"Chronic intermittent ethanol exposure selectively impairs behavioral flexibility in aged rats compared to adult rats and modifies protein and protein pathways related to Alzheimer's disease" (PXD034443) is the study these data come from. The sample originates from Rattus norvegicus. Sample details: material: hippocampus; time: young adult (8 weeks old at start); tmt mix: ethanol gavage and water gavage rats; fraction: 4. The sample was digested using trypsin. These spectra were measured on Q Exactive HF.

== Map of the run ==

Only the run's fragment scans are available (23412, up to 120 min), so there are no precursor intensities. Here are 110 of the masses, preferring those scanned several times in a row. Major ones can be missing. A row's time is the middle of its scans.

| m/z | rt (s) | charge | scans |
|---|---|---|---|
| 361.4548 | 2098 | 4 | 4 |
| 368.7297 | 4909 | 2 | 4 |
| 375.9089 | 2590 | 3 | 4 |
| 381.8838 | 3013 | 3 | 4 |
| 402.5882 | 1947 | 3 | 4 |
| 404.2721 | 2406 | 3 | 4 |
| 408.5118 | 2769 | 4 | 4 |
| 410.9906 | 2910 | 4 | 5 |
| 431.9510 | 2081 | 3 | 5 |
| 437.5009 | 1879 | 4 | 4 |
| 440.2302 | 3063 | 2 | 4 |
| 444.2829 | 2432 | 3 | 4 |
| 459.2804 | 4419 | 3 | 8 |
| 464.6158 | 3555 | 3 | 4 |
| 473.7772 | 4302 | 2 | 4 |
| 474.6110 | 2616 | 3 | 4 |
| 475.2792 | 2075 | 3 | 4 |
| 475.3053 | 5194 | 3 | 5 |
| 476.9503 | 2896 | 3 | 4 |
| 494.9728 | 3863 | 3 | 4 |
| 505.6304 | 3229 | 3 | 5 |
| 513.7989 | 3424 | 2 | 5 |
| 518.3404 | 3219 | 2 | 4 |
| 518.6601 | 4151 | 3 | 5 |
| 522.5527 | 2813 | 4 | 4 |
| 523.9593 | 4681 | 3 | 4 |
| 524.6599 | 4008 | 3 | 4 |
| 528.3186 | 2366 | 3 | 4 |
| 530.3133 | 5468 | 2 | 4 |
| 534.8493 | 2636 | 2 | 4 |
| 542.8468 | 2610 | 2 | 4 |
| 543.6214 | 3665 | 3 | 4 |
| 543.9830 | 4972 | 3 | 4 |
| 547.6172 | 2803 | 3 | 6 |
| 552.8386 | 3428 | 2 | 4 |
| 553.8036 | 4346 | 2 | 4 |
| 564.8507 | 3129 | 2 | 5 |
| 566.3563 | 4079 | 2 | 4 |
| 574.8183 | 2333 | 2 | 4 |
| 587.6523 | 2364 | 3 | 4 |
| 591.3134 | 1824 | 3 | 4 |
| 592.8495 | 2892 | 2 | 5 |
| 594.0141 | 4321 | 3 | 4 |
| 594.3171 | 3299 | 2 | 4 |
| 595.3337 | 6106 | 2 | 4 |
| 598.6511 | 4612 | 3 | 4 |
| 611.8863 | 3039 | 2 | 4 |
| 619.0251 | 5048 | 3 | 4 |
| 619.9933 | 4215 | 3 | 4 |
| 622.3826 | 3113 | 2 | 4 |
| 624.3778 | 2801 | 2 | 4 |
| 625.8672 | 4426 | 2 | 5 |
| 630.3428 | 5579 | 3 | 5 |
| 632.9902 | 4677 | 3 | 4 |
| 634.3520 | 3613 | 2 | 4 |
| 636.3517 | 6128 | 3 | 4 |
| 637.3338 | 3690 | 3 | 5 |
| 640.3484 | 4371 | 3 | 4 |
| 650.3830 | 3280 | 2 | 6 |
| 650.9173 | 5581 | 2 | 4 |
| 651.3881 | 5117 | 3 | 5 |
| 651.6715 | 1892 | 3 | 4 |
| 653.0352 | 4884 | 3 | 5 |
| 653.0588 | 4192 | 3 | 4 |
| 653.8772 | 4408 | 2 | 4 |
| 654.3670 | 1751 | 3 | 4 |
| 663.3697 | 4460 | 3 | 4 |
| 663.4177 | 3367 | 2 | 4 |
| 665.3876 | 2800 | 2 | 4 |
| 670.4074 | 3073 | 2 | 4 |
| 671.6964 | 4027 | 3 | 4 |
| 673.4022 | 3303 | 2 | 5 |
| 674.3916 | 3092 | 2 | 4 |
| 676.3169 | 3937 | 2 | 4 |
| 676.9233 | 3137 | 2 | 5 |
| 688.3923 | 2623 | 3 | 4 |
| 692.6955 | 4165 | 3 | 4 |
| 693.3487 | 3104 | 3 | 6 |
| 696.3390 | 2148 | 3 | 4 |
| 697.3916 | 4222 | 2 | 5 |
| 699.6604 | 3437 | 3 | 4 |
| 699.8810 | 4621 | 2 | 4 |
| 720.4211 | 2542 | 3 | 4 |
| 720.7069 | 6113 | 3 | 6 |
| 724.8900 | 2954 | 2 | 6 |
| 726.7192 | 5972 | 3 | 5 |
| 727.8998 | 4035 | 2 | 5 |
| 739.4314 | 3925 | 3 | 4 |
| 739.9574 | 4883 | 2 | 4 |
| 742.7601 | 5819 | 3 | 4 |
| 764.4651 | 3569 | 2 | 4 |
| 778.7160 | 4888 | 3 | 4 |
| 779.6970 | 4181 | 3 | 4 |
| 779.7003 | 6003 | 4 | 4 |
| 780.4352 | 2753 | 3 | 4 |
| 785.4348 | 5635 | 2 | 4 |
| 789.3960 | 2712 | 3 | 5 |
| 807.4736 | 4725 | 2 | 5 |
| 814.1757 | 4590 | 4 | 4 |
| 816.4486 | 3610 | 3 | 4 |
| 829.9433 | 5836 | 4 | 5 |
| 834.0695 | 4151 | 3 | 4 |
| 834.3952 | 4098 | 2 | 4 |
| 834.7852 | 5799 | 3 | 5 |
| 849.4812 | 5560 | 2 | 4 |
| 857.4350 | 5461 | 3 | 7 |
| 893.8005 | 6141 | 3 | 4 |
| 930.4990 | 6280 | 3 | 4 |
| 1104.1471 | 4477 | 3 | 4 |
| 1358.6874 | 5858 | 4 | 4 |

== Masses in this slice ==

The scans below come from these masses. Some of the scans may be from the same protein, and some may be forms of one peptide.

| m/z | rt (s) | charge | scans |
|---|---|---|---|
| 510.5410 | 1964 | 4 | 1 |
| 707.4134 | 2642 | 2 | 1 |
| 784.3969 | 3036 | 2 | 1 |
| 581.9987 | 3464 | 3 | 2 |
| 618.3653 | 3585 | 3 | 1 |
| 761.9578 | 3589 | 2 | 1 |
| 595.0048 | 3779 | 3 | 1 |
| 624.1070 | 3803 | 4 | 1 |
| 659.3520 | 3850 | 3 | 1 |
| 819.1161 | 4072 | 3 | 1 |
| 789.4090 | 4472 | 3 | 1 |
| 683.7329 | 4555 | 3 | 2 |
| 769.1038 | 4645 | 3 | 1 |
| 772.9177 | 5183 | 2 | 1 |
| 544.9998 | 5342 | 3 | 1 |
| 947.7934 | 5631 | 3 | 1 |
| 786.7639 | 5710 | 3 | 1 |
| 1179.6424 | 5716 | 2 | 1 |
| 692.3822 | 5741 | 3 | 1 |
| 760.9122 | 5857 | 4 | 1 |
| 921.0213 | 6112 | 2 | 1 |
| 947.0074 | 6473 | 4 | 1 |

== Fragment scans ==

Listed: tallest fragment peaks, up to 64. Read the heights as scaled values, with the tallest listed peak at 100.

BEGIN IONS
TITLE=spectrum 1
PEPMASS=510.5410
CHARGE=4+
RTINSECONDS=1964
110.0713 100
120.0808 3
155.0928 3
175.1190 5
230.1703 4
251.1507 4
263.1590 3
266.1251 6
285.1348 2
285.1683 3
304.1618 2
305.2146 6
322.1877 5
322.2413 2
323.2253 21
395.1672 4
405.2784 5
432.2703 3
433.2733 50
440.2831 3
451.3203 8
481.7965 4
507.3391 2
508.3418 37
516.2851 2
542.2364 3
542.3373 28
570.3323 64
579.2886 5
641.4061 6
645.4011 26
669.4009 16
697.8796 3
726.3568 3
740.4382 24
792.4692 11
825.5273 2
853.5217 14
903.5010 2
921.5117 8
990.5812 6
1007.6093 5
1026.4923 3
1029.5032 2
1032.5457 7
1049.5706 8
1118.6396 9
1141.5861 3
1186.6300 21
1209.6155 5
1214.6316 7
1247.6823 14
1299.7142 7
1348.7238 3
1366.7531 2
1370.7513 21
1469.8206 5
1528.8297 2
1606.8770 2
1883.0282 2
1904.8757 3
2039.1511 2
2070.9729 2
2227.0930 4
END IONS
Match: [TMTpro]-QHVALHQEFHGK[TMTpro] (confident)
Peaks accounted for: 110.0713 is immonium H; 120.0808 is immonium F; 251.1507 is internal-LH; 266.1251 is internal-HQ; 285.1348 is internal-FH; 305.2146 is cleaved tag; 322.1877 is internal-ALH; 395.1672 is internal-HQE; 405.2784 is a1; 433.2733 is b1; 451.3203 is y1; 508.3418 is y2; 516.2851 is y6-H2O^2+; 542.2364 is internal-HQEF; 542.3373 is a2; 570.3323 is b2; 641.4061 is a3; 645.4011 is y3; 669.4009 is b3; 697.8796 is b9^2+; 740.4382 is b4; 792.4692 is y4; 825.5273 is a5; 853.5217 is b5; 903.5010 is y5-H2O; 921.5117 is y5; 990.5812 is b6; 1032.5457 is y6-NH3; 1049.5706 is y6; 1118.6396 is b7; 1186.6300 is y7; 1247.6823 is b8; 1299.7142 is y8; 1370.7513 is y9; 1469.8206 is y10; 1606.8770 is y11; 2039.1511 is prec

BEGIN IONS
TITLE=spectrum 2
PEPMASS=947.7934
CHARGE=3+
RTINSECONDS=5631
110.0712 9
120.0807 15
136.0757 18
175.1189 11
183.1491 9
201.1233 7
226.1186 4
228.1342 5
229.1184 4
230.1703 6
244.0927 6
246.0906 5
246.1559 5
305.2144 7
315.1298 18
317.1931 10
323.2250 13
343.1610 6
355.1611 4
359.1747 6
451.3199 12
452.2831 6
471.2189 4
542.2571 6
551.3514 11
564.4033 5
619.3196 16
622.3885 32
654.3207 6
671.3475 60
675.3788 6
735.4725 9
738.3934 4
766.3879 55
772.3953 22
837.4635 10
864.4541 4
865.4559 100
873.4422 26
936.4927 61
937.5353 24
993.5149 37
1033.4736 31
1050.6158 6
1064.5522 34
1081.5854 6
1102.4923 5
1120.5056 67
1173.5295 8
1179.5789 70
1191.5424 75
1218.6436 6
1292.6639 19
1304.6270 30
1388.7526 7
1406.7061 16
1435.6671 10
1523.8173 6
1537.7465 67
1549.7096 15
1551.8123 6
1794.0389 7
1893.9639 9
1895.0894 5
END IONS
Match: [TMTpro]-PGC[Carbamidomethyl]FVAGADINMLASC[Carbamidomethyl]TTPQEAAR (confident)
Peaks accounted for: 120.0807 is immonium F; 175.1189 is y1; 201.1233 is internal-DI-CO; 226.1186 is internal-PQ; 228.1342 is internal-IN; 229.1184 is internal-DI; 244.0927 is internal-GAD; 246.0906 is internal-NM; 246.1559 is y2; 305.2144 is cleaved tag; 315.1298 is internal-AGAD; 317.1931 is y3; 343.1610 is internal-DIN; 355.1611 is internal-PQE; 359.1747 is internal-INM; 619.3196 is b3; 654.3207 is y6-NH3; 671.3475 is y6; 738.3934 is a4; 766.3879 is b4; 772.3953 is y7; 837.4635 is a5; 865.4559 is b5; 873.4422 is y8; 936.4927 is b6; 993.5149 is b7; 1033.4736 is y9; 1064.5522 is b8; 1102.4923 is y10-H2O; 1120.5056 is y10; 1173.5295 is y11-H2O; 1179.5789 is b9; 1191.5424 is y11; 1292.6639 is b10; 1304.6270 is y12; 1406.7061 is b11; 1435.6671 is y13; 1537.7465 is b12; 1549.7096 is y14

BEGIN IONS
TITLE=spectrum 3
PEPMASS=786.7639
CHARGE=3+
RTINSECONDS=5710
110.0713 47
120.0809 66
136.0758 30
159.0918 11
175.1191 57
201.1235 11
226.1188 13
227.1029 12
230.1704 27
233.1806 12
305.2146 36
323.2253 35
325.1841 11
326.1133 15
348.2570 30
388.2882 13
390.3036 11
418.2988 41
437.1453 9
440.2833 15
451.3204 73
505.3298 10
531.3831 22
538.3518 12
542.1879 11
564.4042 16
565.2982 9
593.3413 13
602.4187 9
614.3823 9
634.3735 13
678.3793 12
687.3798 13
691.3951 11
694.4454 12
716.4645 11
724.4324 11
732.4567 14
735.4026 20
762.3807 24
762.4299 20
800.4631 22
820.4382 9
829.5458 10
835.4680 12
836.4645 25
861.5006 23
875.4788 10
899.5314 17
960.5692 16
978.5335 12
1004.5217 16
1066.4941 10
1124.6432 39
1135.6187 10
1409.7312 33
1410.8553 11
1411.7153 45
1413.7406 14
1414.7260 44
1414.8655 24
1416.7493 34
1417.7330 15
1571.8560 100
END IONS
Match: [TMTpro]-LTDQVMQNPQVLAALQER (confident)
Peaks accounted for: 175.1191 is y1; 305.2146 is cleaved tag; 390.3036 is a1; 418.2988 is b1; 634.3735 is b3; 687.3798 is y6; 762.4299 is b4; 800.4631 is y7; 861.5006 is b5; 899.5314 is y8; 1124.6432 is y10

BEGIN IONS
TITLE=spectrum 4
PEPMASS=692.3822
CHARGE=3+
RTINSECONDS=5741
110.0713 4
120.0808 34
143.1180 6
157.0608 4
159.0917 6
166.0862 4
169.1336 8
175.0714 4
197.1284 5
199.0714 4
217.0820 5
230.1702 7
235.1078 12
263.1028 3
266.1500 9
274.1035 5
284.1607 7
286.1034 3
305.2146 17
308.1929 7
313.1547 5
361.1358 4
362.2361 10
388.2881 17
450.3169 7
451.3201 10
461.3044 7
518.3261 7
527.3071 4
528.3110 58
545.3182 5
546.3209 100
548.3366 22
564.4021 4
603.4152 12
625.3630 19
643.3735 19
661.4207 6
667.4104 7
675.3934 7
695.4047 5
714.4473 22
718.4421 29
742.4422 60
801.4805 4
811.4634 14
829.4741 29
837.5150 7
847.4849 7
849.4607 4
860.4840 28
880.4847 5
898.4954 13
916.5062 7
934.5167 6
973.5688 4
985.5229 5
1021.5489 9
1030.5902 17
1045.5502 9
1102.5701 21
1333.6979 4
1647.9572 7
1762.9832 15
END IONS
Match: [TMTpro]-GPSPVSSEGIK[TMTpro]DFF (confident)
Peaks accounted for: 120.0808 is immonium F; 157.0608 is internal-SS-H2O; 166.0862 is y1; 169.1336 is internal-PV-CO; 175.0714 is internal-SS; 197.1284 is internal-PV; 199.0714 is internal-SE-H2O; 217.0820 is internal-SE; 235.1078 is internal-DF-CO; 263.1028 is internal-DF; 266.1500 is internal-SPV-H2O; 274.1035 is internal-SEG; 284.1607 is internal-SPV; 305.2146 is cleaved tag; 313.1547 is y2; 361.1358 is internal-SSEG; 362.2361 is b1; 518.3261 is a3; 528.3110 is b3-H2O; 546.3209 is b3; 548.3366 is internal-K[TMTpro]D; 603.4152 is internal-GIK[TMTpro]; 625.3630 is b4-H2O; 643.3735 is b4; 661.4207 is internal-IK[TMTpro]D; 695.4047 is internal-K[TMTpro]DF; 714.4473 is a5; 718.4421 is internal-GIK[TMTpro]D; 742.4422 is b5; 801.4805 is a6; 811.4634 is b6-H2O; 829.4741 is b6; 860.4840 is y4; 898.4954 is b7-H2O; 916.5062 is b7; 973.5688 is y5; 1030.5902 is y6; 1045.5502 is b8; 1102.5701 is b9; 1333.6979 is y9; 1647.9572 is b11; 1762.9832 is b12

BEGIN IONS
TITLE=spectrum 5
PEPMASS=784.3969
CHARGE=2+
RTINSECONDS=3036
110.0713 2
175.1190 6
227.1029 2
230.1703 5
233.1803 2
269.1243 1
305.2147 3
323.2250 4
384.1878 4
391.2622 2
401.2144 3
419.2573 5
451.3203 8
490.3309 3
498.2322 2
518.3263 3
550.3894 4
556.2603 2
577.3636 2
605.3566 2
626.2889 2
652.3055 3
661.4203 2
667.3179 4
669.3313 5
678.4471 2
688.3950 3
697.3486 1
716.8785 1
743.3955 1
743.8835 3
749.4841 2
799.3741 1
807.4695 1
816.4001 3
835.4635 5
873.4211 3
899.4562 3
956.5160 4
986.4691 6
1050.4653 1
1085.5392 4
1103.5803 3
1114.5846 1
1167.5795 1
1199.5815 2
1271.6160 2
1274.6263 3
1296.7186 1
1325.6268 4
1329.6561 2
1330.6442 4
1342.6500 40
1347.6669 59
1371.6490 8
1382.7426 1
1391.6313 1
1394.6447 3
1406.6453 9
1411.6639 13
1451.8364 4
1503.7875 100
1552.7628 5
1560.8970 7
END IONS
Match: [TMTpro]-NVSM[Oxidation]FPGNPER (probable)
Peaks accounted for: 175.1190 is y1; 305.2147 is cleaved tag; 384.1878 is y3-NH3; 391.2622 is a1; 401.2144 is y3; 419.2573 is b1; 490.3309 is a2; 498.2322 is y4-NH3; 518.3263 is b2; 577.3636 is a3; 605.3566 is b3; 652.3055 is y6-NH3; 669.3313 is y6; 688.3950 is b4-CH4SO; 799.3741 is y7-NH3; 816.4001 is y7; 835.4635 is b5-CH4SO; 899.4562 is b5; 986.4691 is y9-CH4SO; 1050.4653 is y9; 1085.5392 is y10-CH4SO; 1103.5803 is b8-CH4SO; 1167.5795 is b8

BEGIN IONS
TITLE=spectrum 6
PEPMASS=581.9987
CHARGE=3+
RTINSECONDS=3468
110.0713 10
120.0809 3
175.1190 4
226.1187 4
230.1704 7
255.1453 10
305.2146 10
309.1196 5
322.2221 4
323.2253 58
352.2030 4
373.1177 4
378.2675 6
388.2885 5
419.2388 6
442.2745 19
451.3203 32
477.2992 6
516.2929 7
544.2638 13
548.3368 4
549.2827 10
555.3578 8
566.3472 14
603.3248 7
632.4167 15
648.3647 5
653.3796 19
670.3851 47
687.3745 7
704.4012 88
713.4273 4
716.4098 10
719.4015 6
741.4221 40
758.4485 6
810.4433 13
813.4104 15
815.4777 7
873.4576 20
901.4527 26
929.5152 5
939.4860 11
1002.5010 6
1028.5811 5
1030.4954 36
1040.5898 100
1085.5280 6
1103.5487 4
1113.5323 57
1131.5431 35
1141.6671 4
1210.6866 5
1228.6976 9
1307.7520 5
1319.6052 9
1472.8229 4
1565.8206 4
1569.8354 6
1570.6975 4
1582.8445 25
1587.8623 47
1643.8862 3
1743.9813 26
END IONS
Match: [TMTpro]-RQDPQVLSPFPR (confident)
Peaks accounted for: 120.0809 is immonium F; 175.1190 is y1; 255.1453 is y2-NH3; 305.2146 is cleaved tag; 419.2388 is y3; 516.2929 is y4; 603.3248 is y5; 687.3745 is b3-NH3; 704.4012 is b3; 716.4098 is y6; 815.4777 is y7; 929.5152 is b5; 1028.5811 is b6; 1040.5898 is y9; 1141.6671 is b7; 1210.6866 is b8-H2O; 1228.6976 is b8; 1472.8229 is b10; 1743.9813 is prec

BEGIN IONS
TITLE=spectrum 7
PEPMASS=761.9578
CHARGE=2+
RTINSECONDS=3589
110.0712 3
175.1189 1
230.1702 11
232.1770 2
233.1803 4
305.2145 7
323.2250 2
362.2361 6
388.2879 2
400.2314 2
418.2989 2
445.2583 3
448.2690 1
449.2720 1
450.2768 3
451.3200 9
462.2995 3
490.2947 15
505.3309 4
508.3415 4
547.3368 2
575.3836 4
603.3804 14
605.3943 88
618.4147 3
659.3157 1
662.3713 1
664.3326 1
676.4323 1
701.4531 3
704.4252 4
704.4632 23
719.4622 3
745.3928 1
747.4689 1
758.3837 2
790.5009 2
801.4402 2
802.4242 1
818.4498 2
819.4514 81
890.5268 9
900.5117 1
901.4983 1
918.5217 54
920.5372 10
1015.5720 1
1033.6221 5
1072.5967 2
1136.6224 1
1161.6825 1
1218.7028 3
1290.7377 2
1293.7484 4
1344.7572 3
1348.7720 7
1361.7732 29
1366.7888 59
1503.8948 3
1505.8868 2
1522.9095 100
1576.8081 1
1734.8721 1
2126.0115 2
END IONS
Match: [TMTpro]-GQLTDVPGK[TMTpro] (confident)
Peaks accounted for: 305.2145 is cleaved tag; 362.2361 is b1; 451.3200 is y1; 462.2995 is a2; 490.2947 is b2; 508.3415 is y2; 575.3836 is a3; 603.3804 is b3; 605.3943 is y3; 676.4323 is a4; 704.4252 is b4; 704.4632 is y4; 801.4402 is b5-H2O; 802.4242 is b5-NH3; 819.4514 is b5; 890.5268 is a6; 900.5117 is b6-H2O; 901.4983 is b6-NH3; 918.5217 is b6; 920.5372 is y6; 1015.5720 is b7; 1033.6221 is y7; 1072.5967 is b8; 1161.6825 is y8; 1522.9095 is prec

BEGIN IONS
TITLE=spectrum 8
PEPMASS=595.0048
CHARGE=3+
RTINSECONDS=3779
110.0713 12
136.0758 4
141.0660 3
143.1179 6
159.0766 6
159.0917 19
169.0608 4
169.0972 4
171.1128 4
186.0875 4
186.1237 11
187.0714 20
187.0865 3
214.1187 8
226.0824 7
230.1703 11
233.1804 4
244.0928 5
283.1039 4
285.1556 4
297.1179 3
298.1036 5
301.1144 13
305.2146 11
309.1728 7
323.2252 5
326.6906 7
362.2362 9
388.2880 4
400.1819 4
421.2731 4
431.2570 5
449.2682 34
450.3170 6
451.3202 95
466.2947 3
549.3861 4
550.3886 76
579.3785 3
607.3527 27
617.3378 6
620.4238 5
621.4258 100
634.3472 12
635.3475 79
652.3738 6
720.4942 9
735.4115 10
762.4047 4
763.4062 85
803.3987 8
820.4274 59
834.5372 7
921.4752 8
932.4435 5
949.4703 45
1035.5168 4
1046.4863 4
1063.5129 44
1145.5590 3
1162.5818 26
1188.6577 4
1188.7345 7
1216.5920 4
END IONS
Match: [TMTpro]-GSWQGENVAVK[TMTpro] (confident)
Peaks accounted for: 143.1179 is internal-VA-CO; 159.0766 is internal-GE-CO; 159.0917 is immonium W; 169.0608 is internal-GE-H2O; 171.1128 is internal-VA; 186.0875 is internal-QG; 186.1237 is internal-NV-CO; 187.0714 is internal-GE; 214.1187 is internal-NV; 226.0824 is internal-EN-H2O; 244.0928 is internal-EN; 283.1039 is internal-GEN-H2O; 285.1556 is internal-NVA; 301.1144 is internal-GEN; 305.2146 is cleaved tag; 362.2362 is b1; 400.1819 is internal-GENV; 421.2731 is a2; 431.2570 is b2-H2O; 449.2682 is b2; 451.3202 is y1; 550.3886 is y2; 607.3527 is a3; 617.3378 is b3-H2O; 621.4258 is y3; 635.3475 is b3; 720.4942 is y4; 735.4115 is a4; 763.4062 is b4; 803.3987 is b5-NH3; 820.4274 is b5; 834.5372 is y5; 921.4752 is a6; 932.4435 is b6-NH3; 949.4703 is b6; 1035.5168 is a7; 1046.4863 is b7-NH3; 1063.5129 is b7; 1145.5590 is b8-NH3; 1162.5818 is b8; 1216.5920 is b9-NH3

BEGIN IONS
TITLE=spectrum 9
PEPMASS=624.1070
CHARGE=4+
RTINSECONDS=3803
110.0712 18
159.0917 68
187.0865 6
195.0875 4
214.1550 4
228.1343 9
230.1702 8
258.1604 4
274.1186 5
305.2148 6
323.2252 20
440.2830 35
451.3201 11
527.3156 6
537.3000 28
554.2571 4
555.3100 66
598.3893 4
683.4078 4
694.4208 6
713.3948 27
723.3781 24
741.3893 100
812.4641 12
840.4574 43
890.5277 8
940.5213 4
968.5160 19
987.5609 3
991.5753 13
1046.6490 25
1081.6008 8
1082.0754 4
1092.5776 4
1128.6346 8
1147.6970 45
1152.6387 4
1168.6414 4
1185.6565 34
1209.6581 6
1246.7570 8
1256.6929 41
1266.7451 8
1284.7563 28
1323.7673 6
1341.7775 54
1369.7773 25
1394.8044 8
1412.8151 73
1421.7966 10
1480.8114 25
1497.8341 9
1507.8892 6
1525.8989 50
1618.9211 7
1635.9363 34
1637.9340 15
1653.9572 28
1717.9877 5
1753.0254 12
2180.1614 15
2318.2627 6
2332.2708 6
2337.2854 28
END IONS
Match: [TMTpro]-TYVGDQLQRTSK[TMTpro]VYAR (probable)
Peaks accounted for: 305.2148 is cleaved tag; 840.4574 is b5; 968.5160 is b6; 1081.6008 is b7; 1209.6581 is b8; 1266.7451 is y8-H2O; 1284.7563 is y8; 1394.8044 is y9-H2O; 1412.8151 is y9; 1507.8892 is y10-H2O; 1525.8989 is y10; 1635.9363 is y11-H2O; 1653.9572 is y11

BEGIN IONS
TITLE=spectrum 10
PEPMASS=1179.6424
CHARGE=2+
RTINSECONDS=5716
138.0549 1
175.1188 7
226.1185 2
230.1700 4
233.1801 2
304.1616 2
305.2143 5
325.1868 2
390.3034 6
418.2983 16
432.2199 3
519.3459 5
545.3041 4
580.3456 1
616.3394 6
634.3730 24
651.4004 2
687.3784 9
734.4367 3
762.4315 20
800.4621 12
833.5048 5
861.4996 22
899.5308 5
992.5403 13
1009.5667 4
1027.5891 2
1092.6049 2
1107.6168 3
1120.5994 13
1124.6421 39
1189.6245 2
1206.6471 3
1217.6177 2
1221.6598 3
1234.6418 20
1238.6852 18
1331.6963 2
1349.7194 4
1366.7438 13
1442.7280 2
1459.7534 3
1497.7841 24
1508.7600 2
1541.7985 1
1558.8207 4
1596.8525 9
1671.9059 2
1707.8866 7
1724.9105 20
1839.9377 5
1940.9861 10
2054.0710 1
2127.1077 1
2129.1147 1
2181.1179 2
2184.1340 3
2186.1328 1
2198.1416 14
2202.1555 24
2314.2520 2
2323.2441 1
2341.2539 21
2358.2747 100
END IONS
Same neutral mass as scan 3, in a different charge state and at about the same time. Shared peaks include that scan's b3, b4, b5, y1, y6, y7, y8 and y10.
Match: [TMTpro]-LTDQVMQNPQVLAALQER (confident)
Peaks accounted for: 175.1188 is y1; 226.1185 is internal-PQ; 304.1616 is y2; 305.2143 is cleaved tag; 325.1868 is internal-PQV; 390.3034 is a1; 418.2983 is b1; 432.2199 is y3; 519.3459 is b2; 545.3041 is y4; 580.3456 is internal-PQVLAA; 616.3394 is y5; 634.3730 is b3; 687.3784 is y6; 734.4367 is a4; 762.4315 is b4; 800.4621 is y7; 833.5048 is a5; 861.4996 is b5; 899.5308 is y8; 992.5403 is b6; 1027.5891 is y9; 1092.6049 is a7; 1107.6168 is y10-NH3; 1120.5994 is b7; 1124.6421 is y10; 1206.6471 is a8; 1217.6177 is b8-NH3; 1221.6598 is y11-NH3; 1234.6418 is b8; 1238.6852 is y11; 1331.6963 is b9; 1349.7194 is y12-NH3; 1366.7438 is y12; 1442.7280 is b10-NH3; 1459.7534 is b10; 1497.7841 is y13; 1541.7985 is b11-NH3; 1558.8207 is b11; 1596.8525 is y14; 1671.9059 is b12; 1707.8866 is y15-NH3; 1724.9105 is y15; 1839.9377 is y16; 1940.9861 is y17; 2358.2747 is prec

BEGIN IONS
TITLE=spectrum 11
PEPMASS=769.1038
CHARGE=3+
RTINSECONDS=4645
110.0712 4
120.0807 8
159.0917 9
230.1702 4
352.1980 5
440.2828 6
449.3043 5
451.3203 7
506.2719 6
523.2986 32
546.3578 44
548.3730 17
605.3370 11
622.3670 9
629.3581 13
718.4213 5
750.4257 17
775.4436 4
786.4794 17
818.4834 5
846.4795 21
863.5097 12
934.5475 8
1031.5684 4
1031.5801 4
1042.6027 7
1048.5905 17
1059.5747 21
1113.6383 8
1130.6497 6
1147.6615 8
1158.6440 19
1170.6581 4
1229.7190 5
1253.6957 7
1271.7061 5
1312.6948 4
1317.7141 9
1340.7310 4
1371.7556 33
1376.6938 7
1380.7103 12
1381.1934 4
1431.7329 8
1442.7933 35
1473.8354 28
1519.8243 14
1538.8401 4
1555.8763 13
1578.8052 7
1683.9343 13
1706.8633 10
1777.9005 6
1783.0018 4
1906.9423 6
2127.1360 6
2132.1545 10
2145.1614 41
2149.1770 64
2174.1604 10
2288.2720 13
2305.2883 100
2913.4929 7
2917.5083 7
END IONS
Match: [TMTpro]-LRPDGSEVVNAIQVPGPPR (confident)
Peaks accounted for: 352.1980 is y3-NH3; 506.2719 is y5-NH3; 523.2986 is y5; 605.3370 is y6-NH3; 622.3670 is y6; 629.3581 is b9^2+; 750.4257 is y7; 786.4794 is b4; 846.4795 is y8-NH3; 863.5097 is y8; 934.5475 is y9; 1031.5684 is y10-NH3; 1031.5801 is a7; 1048.5905 is y10; 1059.5747 is b7; 1130.6497 is a8; 1147.6615 is y11; 1158.6440 is b8; 1371.7556 is b10; 1442.7933 is b11; 1519.8243 is y15; 1538.8401 is b12-NH3; 1555.8763 is b12; 1683.9343 is b13; 1783.0018 is b14; 2305.2883 is prec

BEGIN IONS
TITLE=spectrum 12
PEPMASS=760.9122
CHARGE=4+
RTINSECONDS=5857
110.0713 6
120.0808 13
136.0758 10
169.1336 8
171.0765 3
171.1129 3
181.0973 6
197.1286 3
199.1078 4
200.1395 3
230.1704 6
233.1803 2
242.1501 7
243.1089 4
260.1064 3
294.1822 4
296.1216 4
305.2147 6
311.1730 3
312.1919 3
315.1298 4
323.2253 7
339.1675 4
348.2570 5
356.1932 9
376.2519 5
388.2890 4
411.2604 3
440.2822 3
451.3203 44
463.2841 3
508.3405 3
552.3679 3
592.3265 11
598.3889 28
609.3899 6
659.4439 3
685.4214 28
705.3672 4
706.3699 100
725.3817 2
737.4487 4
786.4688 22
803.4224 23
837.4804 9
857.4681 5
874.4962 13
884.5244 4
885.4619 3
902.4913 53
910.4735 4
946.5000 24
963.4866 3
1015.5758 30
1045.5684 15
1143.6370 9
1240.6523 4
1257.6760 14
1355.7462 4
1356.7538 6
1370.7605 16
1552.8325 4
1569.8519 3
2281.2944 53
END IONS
Match: [TMTpro]-ASENPVLQNIQADPTIVC[Carbamidomethyl]TSFK[TMTpro] (confident)
Peaks accounted for: 120.0808 is immonium F; 169.1336 is internal-PV-CO; 171.1129 is internal-PT-CO; 181.0973 is internal-PT-H2O; 197.1286 is internal-PV; 199.1078 is internal-PT; 242.1501 is internal-LQ; 243.1089 is internal-QN; 260.1064 is internal-VC[Carbamidomethyl]; 294.1822 is internal-PTI-H2O; 305.2147 is cleaved tag; 311.1730 is internal-NPV; 312.1919 is internal-PTI; 315.1298 is internal-QAD; 348.2570 is a1; 356.1932 is internal-LQN; 376.2519 is b1; 411.2604 is internal-PTIV; 451.3203 is y1; 463.2841 is b2; 592.3265 is b3; 598.3889 is y2; 685.4214 is y3; 706.3699 is b4; 786.4688 is y4; 803.4224 is b5; 874.4962 is a6; 885.4619 is b6-NH3; 902.4913 is b6; 946.5000 is y5; 1015.5758 is b7; 1045.5684 is y6; 1143.6370 is b8; 1240.6523 is b9-NH3; 1257.6760 is b9; 1356.7538 is y9; 1370.7605 is b10; 1552.8325 is b12-NH3; 1569.8519 is b12

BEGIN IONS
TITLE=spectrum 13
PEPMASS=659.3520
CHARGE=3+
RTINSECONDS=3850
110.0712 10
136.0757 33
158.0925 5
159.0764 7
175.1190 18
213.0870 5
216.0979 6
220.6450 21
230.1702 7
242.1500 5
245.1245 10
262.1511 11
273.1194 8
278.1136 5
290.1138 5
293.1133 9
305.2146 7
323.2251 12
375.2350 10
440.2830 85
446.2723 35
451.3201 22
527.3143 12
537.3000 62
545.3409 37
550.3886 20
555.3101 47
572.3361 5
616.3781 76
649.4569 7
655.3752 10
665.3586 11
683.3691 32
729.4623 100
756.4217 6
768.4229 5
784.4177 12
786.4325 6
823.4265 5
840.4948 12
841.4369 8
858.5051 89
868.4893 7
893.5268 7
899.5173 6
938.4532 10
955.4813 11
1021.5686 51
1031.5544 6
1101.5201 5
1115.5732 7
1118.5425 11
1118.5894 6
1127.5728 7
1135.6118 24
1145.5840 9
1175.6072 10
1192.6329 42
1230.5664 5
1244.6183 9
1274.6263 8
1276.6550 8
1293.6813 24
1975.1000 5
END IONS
Match: [TMTpro]-YSQTGNYELAVALSR (confident)
Peaks accounted for: 136.0757 is immonium Y; 158.0925 is y1-NH3; 159.0764 is internal-TG; 175.1190 is y1; 216.0979 is internal-SQ; 242.1500 is internal-AVA; 245.1245 is y2-NH3; 262.1511 is y2; 273.1194 is internal-TGN; 278.1136 is internal-NY; 293.1133 is internal-YE; 305.2146 is cleaved tag; 375.2350 is y3; 440.2830 is a1; 446.2723 is y4; 527.3143 is a2; 537.3000 is b2-H2O; 545.3409 is y5; 555.3101 is b2; 616.3781 is y6; 655.3752 is a3; 665.3586 is b3-H2O; 683.3691 is b3; 729.4623 is y7; 756.4217 is a4; 784.4177 is b4; 823.4265 is b5-H2O; 840.4948 is y8-H2O; 841.4369 is b5; 858.5051 is y8; 938.4532 is b6-NH3; 955.4813 is b6; 1021.5686 is y9; 1101.5201 is b7-NH3; 1118.5425 is b7; 1118.5894 is y10-NH3; 1135.6118 is y10; 1175.6072 is y11-NH3; 1192.6329 is y11; 1230.5664 is b8-NH3; 1276.6550 is y12-NH3; 1293.6813 is y12

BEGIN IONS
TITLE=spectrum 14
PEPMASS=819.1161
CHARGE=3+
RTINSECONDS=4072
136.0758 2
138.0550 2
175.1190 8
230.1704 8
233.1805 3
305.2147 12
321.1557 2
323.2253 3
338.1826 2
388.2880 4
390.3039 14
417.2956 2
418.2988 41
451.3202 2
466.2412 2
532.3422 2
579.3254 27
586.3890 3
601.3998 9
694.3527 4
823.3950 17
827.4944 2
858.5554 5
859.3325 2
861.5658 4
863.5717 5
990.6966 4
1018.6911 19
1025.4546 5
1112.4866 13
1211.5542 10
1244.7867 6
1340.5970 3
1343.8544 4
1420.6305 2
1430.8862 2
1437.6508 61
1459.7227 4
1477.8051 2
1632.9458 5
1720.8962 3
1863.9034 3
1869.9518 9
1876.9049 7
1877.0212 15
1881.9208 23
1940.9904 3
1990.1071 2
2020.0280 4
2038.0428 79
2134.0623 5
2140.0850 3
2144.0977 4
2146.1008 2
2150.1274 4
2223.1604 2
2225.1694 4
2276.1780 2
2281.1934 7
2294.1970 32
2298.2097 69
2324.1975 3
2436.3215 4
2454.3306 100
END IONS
Match: [TMTpro]-LPAK[TMTpro]PEVSSDEDIQYR (confident)
Peaks accounted for: 136.0758 is immonium Y; 175.1190 is y1; 305.2147 is cleaved tag; 321.1557 is y2-NH3; 338.1826 is y2; 390.3039 is a1; 418.2988 is b1; 466.2412 is y3; 579.3254 is y4; 586.3890 is b3; 601.3998 is internal-PAK[TMTpro]; 694.3527 is y5; 823.3950 is y6; 827.4944 is internal-PAK[TMTpro]PE; 990.6966 is a4; 1018.6911 is b4; 1025.4546 is y8; 1112.4866 is y9; 1211.5542 is y10; 1244.7867 is b6; 1340.5970 is y11; 1343.8544 is b7; 1420.6305 is y12-NH3; 1430.8862 is b8; 1437.6508 is y12; 1632.9458 is b10; 1869.9518 is y13; 1877.0212 is b12; 1940.9904 is y14; 1990.1071 is b13; 2020.0280 is y15-H2O; 2038.0428 is y15

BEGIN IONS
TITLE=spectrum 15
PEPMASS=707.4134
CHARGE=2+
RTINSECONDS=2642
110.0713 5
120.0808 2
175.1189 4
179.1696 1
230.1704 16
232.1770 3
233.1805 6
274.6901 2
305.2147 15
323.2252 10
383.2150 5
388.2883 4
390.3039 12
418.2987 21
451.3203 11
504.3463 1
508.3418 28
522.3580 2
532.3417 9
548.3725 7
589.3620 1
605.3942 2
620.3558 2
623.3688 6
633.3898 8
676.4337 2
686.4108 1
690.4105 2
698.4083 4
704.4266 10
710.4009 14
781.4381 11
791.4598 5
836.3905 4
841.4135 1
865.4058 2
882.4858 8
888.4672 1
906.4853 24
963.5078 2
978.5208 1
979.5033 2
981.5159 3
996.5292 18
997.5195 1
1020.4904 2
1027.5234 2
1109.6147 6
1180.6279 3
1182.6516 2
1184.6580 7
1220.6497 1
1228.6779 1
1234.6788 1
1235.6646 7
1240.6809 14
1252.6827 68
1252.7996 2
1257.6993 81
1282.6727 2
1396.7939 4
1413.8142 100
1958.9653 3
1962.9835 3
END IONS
Match: [TMTpro]-INTASDGK[TMTpro] (confident)
Peaks accounted for: 305.2147 is cleaved tag; 390.3039 is a1; 418.2987 is b1; 451.3203 is y1; 504.3463 is a2; 508.3418 is y2; 532.3417 is b2; 605.3942 is a3; 623.3688 is y3; 633.3898 is b3; 676.4337 is a4; 686.4108 is b4-H2O; 698.4083 is prec-H2O^2+; 704.4266 is b4; 710.4009 is y4; 781.4381 is y5; 791.4598 is b5; 882.4858 is y6; 888.4672 is b6-H2O; 906.4853 is b6; 963.5078 is b7; 978.5208 is y7-H2O; 979.5033 is y7-NH3; 996.5292 is y7; 1413.8142 is prec

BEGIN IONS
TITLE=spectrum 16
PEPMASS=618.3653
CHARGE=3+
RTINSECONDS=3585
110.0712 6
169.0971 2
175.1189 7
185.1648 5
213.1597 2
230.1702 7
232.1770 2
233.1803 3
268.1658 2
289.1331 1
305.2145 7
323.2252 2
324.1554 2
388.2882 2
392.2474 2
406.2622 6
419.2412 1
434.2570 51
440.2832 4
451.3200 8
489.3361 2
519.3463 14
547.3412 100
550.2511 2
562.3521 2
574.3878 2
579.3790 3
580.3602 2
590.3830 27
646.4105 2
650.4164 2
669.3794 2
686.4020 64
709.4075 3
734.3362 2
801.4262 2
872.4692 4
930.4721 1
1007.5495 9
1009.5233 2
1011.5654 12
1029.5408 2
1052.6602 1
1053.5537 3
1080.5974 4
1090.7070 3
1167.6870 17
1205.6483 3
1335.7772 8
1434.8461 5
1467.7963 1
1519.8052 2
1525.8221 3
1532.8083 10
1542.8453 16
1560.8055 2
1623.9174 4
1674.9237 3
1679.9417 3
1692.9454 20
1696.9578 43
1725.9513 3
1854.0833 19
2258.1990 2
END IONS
Match: [TMTpro]-SK[TMTpro]VEDPAVIMR (confident)
Peaks accounted for: 175.1189 is y1; 268.1658 is internal-PAV; 289.1331 is y2-NH3; 305.2145 is cleaved tag; 392.2474 is b1; 419.2412 is y3; 669.3794 is y6-NH3; 686.4020 is y6; 709.4075 is b8-NH3^2+; 801.4262 is y7; 930.4721 is y8; 1029.5408 is y9; 1052.6602 is b4; 1167.6870 is b5; 1335.7772 is b7; 1434.8461 is b8

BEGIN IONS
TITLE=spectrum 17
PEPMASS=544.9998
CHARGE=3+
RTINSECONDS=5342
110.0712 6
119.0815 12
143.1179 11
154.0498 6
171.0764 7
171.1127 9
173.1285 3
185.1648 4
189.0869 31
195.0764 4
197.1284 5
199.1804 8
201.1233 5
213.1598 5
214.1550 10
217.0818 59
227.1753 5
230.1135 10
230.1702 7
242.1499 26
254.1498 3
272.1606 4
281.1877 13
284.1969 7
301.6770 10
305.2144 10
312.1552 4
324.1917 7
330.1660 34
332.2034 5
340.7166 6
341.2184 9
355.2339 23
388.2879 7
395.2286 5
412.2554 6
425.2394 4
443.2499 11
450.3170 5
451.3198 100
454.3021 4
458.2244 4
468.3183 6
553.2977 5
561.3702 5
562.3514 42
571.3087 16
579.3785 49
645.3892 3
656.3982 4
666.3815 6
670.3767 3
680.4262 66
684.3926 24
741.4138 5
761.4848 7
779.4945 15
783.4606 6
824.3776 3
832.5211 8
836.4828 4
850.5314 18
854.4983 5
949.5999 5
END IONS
Match: SELIQLVAVTQK[TMTpro] (confident)
Peaks accounted for: 143.1179 is internal-VA-CO; 171.1127 is internal-VA; 173.1285 is internal-VT-CO; 185.1648 is internal-LV-CO; 189.0869 is a2; 199.1804 is internal-LI-CO; 201.1233 is internal-VT; 213.1598 is internal-LV; 214.1550 is internal-IQ-CO; 217.0818 is b2; 227.1753 is internal-LI; 230.1135 is internal-TQ; 242.1499 is internal-IQ; 254.1498 is internal-AVT-H2O; 272.1606 is internal-AVT; 284.1969 is internal-LVA; 305.2144 is cleaved tag; 312.1552 is b3-H2O; 330.1660 is b3; 332.2034 is y3-NH3^2+; 340.7166 is y3^2+; 341.2184 is internal-QLV; 355.2339 is internal-LIQ; 412.2554 is internal-QLVA; 425.2394 is b4-H2O; 443.2499 is b4; 451.3198 is y1; 454.3021 is internal-IQLV; 468.3183 is internal-LIQL; 553.2977 is b5-H2O; 561.3702 is y2-H2O; 562.3514 is y2-NH3; 571.3087 is b5; 579.3785 is y2; 656.3982 is a6; 666.3815 is b6-H2O; 680.4262 is y3; 684.3926 is b6; 761.4848 is y4-H2O; 779.4945 is y4; 783.4606 is b7; 832.5211 is y5-H2O; 836.4828 is b8-H2O; 850.5314 is y5; 854.4983 is b8; 949.5999 is y6

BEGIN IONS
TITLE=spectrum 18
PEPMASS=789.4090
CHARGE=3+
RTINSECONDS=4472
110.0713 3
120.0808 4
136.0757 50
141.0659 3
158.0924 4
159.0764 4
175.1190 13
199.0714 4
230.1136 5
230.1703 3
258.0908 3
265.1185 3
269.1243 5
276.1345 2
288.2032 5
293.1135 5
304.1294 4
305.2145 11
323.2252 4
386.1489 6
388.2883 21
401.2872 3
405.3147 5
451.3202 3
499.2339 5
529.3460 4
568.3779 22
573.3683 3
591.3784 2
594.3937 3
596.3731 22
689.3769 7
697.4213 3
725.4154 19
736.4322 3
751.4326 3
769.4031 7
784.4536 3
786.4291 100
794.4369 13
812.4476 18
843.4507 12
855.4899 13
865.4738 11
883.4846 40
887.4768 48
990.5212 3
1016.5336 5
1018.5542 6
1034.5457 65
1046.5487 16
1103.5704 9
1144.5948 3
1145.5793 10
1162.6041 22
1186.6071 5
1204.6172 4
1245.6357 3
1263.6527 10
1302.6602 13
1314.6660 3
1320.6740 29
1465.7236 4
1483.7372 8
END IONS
Match: K[TMTpro]YESAYGTQFTPC[Carbamidomethyl]QLLR (confident)
Peaks accounted for: 120.0808 is immonium F; 136.0757 is immonium Y; 141.0659 is internal-SA-H2O; 158.0924 is y1-NH3; 159.0764 is internal-SA; 175.1190 is y1; 230.1136 is internal-TQ; 258.0908 is internal-PC[Carbamidomethyl]; 265.1185 is internal-YE-CO; 276.1345 is internal-QF; 288.2032 is y2; 293.1135 is internal-YE; 305.2145 is cleaved tag; 386.1489 is internal-PC[Carbamidomethyl]Q; 401.2872 is y3; 405.3147 is a1; 499.2339 is internal-PC[Carbamidomethyl]QL; 529.3460 is y4; 568.3779 is a2; 596.3731 is b2; 689.3769 is y5; 697.4213 is a3; 725.4154 is b3; 769.4031 is y6-NH3; 784.4536 is a4; 786.4291 is y6; 794.4369 is b4-H2O; 812.4476 is b4; 855.4899 is a5; 865.4738 is b5-H2O; 883.4846 is b5; 887.4768 is y7; 1016.5336 is y8-H2O; 1018.5542 is a6; 1034.5457 is y8; 1046.5487 is b6; 1103.5704 is b7; 1144.5948 is y9-H2O; 1145.5793 is y9-NH3; 1162.6041 is y9; 1186.6071 is b8-H2O; 1204.6172 is b8; 1245.6357 is y10-H2O; 1263.6527 is y10; 1302.6602 is y11-H2O; 1314.6660 is b9-H2O; 1320.6740 is y11; 1465.7236 is y12-H2O; 1483.7372 is y12

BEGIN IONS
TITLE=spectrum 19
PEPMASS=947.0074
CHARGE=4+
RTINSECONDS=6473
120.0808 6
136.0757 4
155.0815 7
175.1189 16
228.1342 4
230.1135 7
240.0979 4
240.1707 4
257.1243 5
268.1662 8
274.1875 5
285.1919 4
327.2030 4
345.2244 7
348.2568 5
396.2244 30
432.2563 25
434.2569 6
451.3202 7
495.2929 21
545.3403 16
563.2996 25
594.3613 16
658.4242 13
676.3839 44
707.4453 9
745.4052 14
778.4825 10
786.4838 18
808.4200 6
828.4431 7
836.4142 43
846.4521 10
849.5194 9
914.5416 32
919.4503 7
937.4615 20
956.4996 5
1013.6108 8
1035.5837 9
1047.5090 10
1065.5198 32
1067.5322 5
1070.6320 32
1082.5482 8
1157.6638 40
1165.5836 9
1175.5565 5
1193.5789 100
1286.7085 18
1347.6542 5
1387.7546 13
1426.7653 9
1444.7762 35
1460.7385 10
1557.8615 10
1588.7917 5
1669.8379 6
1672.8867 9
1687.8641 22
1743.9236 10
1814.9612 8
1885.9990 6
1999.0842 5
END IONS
Match: [TMTpro]-EELC[Carbamidomethyl]TQQPGLQVVLAAADLGTESGVQQLLSAVR (confident)
Peaks accounted for: 155.0815 is internal-PG; 175.1189 is y1; 228.1342 is internal-QV; 230.1135 is internal-TQ; 257.1243 is internal-QQ; 268.1662 is internal-PGL; 274.1875 is y2; 327.2030 is internal-QVV; 345.2244 is y3; 396.2244 is internal-QPGL; 432.2563 is y4; 434.2569 is b1; 495.2929 is internal-PGLQV; 545.3403 is y5; 563.2996 is b2; 594.3613 is internal-PGLQVV; 658.4242 is y6; 676.3839 is b3; 786.4838 is y7; 808.4200 is a4; 836.4142 is b4; 914.5416 is y8; 919.4503 is b5-H2O; 937.4615 is b5; 1013.6108 is y9; 1047.5090 is b6-H2O; 1065.5198 is b6; 1070.6320 is y10; 1157.6638 is y11; 1165.5836 is a7; 1193.5789 is b7; 1286.7085 is y12; 1347.6542 is b9; 1387.7546 is y13; 1426.7653 is y14-H2O; 1444.7762 is y14; 1460.7385 is b10; 1557.8615 is y15; 1588.7917 is b11; 1672.8867 is y16; 1687.8641 is b12; 1743.9236 is y17; 1814.9612 is y18; 1885.9990 is y19; 1999.0842 is y20

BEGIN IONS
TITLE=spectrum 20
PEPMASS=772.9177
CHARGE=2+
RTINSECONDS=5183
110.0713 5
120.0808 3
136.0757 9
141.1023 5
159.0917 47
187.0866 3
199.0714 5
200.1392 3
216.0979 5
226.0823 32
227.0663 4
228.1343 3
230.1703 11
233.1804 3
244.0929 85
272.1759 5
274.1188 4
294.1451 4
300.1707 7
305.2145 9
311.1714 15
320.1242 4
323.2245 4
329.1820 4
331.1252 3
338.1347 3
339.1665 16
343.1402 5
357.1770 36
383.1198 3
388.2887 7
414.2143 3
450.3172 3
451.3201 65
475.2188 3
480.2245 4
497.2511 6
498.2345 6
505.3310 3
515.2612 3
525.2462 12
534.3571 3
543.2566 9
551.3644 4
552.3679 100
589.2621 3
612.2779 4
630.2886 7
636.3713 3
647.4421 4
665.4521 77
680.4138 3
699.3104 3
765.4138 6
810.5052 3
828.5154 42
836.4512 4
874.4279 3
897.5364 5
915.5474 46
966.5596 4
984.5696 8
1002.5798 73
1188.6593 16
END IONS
Match: ENLWSSYLTK[TMTpro] (confident)
Peaks accounted for: 136.0757 is immonium Y; 159.0917 is immonium W; 200.1392 is internal-NL-CO; 216.0979 is a2; 226.0823 is b2-H2O; 227.0663 is b2-NH3; 228.1343 is internal-NL; 244.0929 is b2; 272.1759 is internal-LW-CO; 274.1188 is internal-WS; 300.1707 is internal-LW; 305.2145 is cleaved tag; 320.1242 is internal-SSY-H2O; 329.1820 is a3; 338.1347 is internal-SSY; 339.1665 is b3-H2O; 357.1770 is b3; 414.2143 is internal-NLW; 451.3201 is y1; 515.2612 is a4; 525.2462 is b4-H2O; 534.3571 is y2-H2O; 543.2566 is b4; 552.3679 is y2; 612.2779 is b5-H2O; 630.2886 is b5; 647.4421 is y3-H2O; 665.4521 is y3; 699.3104 is b6-H2O; 810.5052 is y4-H2O; 828.5154 is y4; 897.5364 is y5-H2O; 915.5474 is y5; 984.5696 is y6-H2O; 1002.5798 is y6; 1188.6593 is y7

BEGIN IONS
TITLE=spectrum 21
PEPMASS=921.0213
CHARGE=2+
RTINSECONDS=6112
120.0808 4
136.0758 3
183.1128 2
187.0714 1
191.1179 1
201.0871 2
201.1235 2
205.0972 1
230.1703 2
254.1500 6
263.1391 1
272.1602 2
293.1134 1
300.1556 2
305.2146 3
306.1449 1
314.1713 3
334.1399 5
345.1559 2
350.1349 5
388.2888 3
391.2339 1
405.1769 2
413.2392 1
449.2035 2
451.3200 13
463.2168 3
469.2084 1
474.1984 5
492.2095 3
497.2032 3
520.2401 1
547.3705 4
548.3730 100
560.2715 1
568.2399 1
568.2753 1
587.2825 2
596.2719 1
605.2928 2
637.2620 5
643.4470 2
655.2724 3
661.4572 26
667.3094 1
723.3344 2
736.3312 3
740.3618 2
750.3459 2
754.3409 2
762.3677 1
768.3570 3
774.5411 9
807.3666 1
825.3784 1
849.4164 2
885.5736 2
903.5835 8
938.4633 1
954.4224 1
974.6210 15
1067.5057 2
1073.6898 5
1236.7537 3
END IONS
Match: unknown

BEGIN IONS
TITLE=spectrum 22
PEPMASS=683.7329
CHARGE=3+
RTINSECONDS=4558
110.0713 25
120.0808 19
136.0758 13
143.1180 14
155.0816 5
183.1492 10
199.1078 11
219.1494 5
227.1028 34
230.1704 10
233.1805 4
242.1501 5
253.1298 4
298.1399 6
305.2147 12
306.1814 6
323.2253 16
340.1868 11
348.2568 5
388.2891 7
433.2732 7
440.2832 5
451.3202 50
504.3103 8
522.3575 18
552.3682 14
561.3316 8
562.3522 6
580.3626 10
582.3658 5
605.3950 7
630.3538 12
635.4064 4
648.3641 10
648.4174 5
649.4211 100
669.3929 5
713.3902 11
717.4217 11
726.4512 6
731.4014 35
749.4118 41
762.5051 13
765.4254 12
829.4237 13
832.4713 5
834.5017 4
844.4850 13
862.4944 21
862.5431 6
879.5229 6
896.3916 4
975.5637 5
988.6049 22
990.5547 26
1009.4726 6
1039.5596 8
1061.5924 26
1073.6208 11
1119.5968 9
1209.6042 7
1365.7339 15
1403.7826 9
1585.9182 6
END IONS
Match: [TMTpro]-GAAGSTLQAPELPTK[TMTpro] (confident)
Peaks accounted for: 199.1078 is internal-PT; 227.1028 is internal-PE; 242.1501 is internal-LQ; 298.1399 is internal-APE; 305.2147 is cleaved tag; 340.1868 is internal-PEL; 433.2732 is b2; 451.3202 is y1; 504.3103 is b3; 552.3682 is y2; 561.3316 is b4; 630.3538 is b5-H2O; 648.3641 is b5; 649.4211 is y3; 731.4014 is b6-H2O; 749.4118 is b6; 762.5051 is y4; 834.5017 is a7; 844.4850 is y14^2+; 862.4944 is b7; 988.6049 is y6; 990.5547 is b8; 1061.5924 is b9

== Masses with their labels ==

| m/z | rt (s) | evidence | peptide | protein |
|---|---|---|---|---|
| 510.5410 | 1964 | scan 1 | [TMTpro]-QHVALHQEFHGK[TMTpro] | Fmc1 |
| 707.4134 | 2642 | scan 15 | [TMTpro]-INTASDGK[TMTpro] | Tyrosine-protein kinase (Q2PYT3) |
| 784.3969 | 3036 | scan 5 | [TMTpro]-NVSM[Oxidation]FPGNPER | Slc12a5 |
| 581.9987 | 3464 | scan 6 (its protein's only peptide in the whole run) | [TMTpro]-RQDPQVLSPFPR | Nfx1 (rests on one peptide) |
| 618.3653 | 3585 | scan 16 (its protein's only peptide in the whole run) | [TMTpro]-SK[TMTpro]VEDPAVIMR | Arhgap25 (rests on one peptide) |
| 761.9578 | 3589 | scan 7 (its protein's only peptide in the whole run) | [TMTpro]-GQLTDVPGK[TMTpro] | Lpcat3 (rests on one peptide) |
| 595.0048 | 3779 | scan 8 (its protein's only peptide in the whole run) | [TMTpro]-GSWQGENVAVK[TMTpro] | Acvr1 (rests on one peptide) |
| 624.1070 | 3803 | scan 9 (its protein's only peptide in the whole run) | [TMTpro]-TYVGDQLQRTSK[TMTpro]VYAR | Ranbp17 (rests on one peptide) |
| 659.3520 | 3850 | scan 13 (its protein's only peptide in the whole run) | [TMTpro]-YSQTGNYELAVALSR | Ddost (rests on one peptide) |
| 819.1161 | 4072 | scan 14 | [TMTpro]-LPAK[TMTpro]PEVSSDEDIQYR | Hadha |
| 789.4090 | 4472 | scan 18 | K[TMTpro]YESAYGTQFTPC[Carbamidomethyl]QLLR | Hadha |
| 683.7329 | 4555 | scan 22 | [TMTpro]-GAAGSTLQAPELPTK[TMTpro] | Tyrosine-protein kinase (Q2PYT3) |
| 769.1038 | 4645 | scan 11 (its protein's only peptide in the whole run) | [TMTpro]-LRPDGSEVVNAIQVPGPPR | Mib2 (rests on one peptide) |
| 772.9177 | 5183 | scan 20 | ENLWSSYLTK[TMTpro] | Slc12a5 |
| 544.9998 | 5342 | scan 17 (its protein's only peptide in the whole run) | SELIQLVAVTQK[TMTpro] | Exoc7 (rests on one peptide) |
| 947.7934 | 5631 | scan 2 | [TMTpro]-PGC[Carbamidomethyl]FVAGADINMLASC[Carbamidomethyl]TTPQEAAR | Hadha |
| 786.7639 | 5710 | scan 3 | [TMTpro]-LTDQVMQNPQVLAALQER | Nap1l4 |
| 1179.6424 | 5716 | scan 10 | [TMTpro]-LTDQVMQNPQVLAALQER | Nap1l4 |
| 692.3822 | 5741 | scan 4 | [TMTpro]-GPSPVSSEGIK[TMTpro]DFF | Slc12a5 |
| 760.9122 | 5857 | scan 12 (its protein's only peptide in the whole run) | [TMTpro]-ASENPVLQNIQADPTIVC[Carbamidomethyl]TSFK[TMTpro] | Ppwd1 (rests on one peptide) |
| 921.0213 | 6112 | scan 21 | not assigned | - |
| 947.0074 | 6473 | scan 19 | [TMTpro]-EELC[Carbamidomethyl]TQQPGLQVVLAAADLGTESGVQQLLSAVR | Spr |

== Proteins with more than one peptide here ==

- Scans 2, 14 and 18: 3 peptides of Trifunctional enzyme subunit alpha, mitochondrial (Hadha, Q64428). These scans cover residues 95-118, 661-676 and 735-751 of its 763 residues.
- Scans 4, 5 and 20: 3 peptides of Solute carrier family 12 member 5 (Slc12a5, Q63633). These scans cover residues 379-388, 833-843 and 1043-1056 of its 1139 residues.
- Scans 15 and 22: 2 peptides of Tyrosine-protein kinase (Q2PYT3). These scans cover residues 195-202 and 536-550 of its 1144 residues.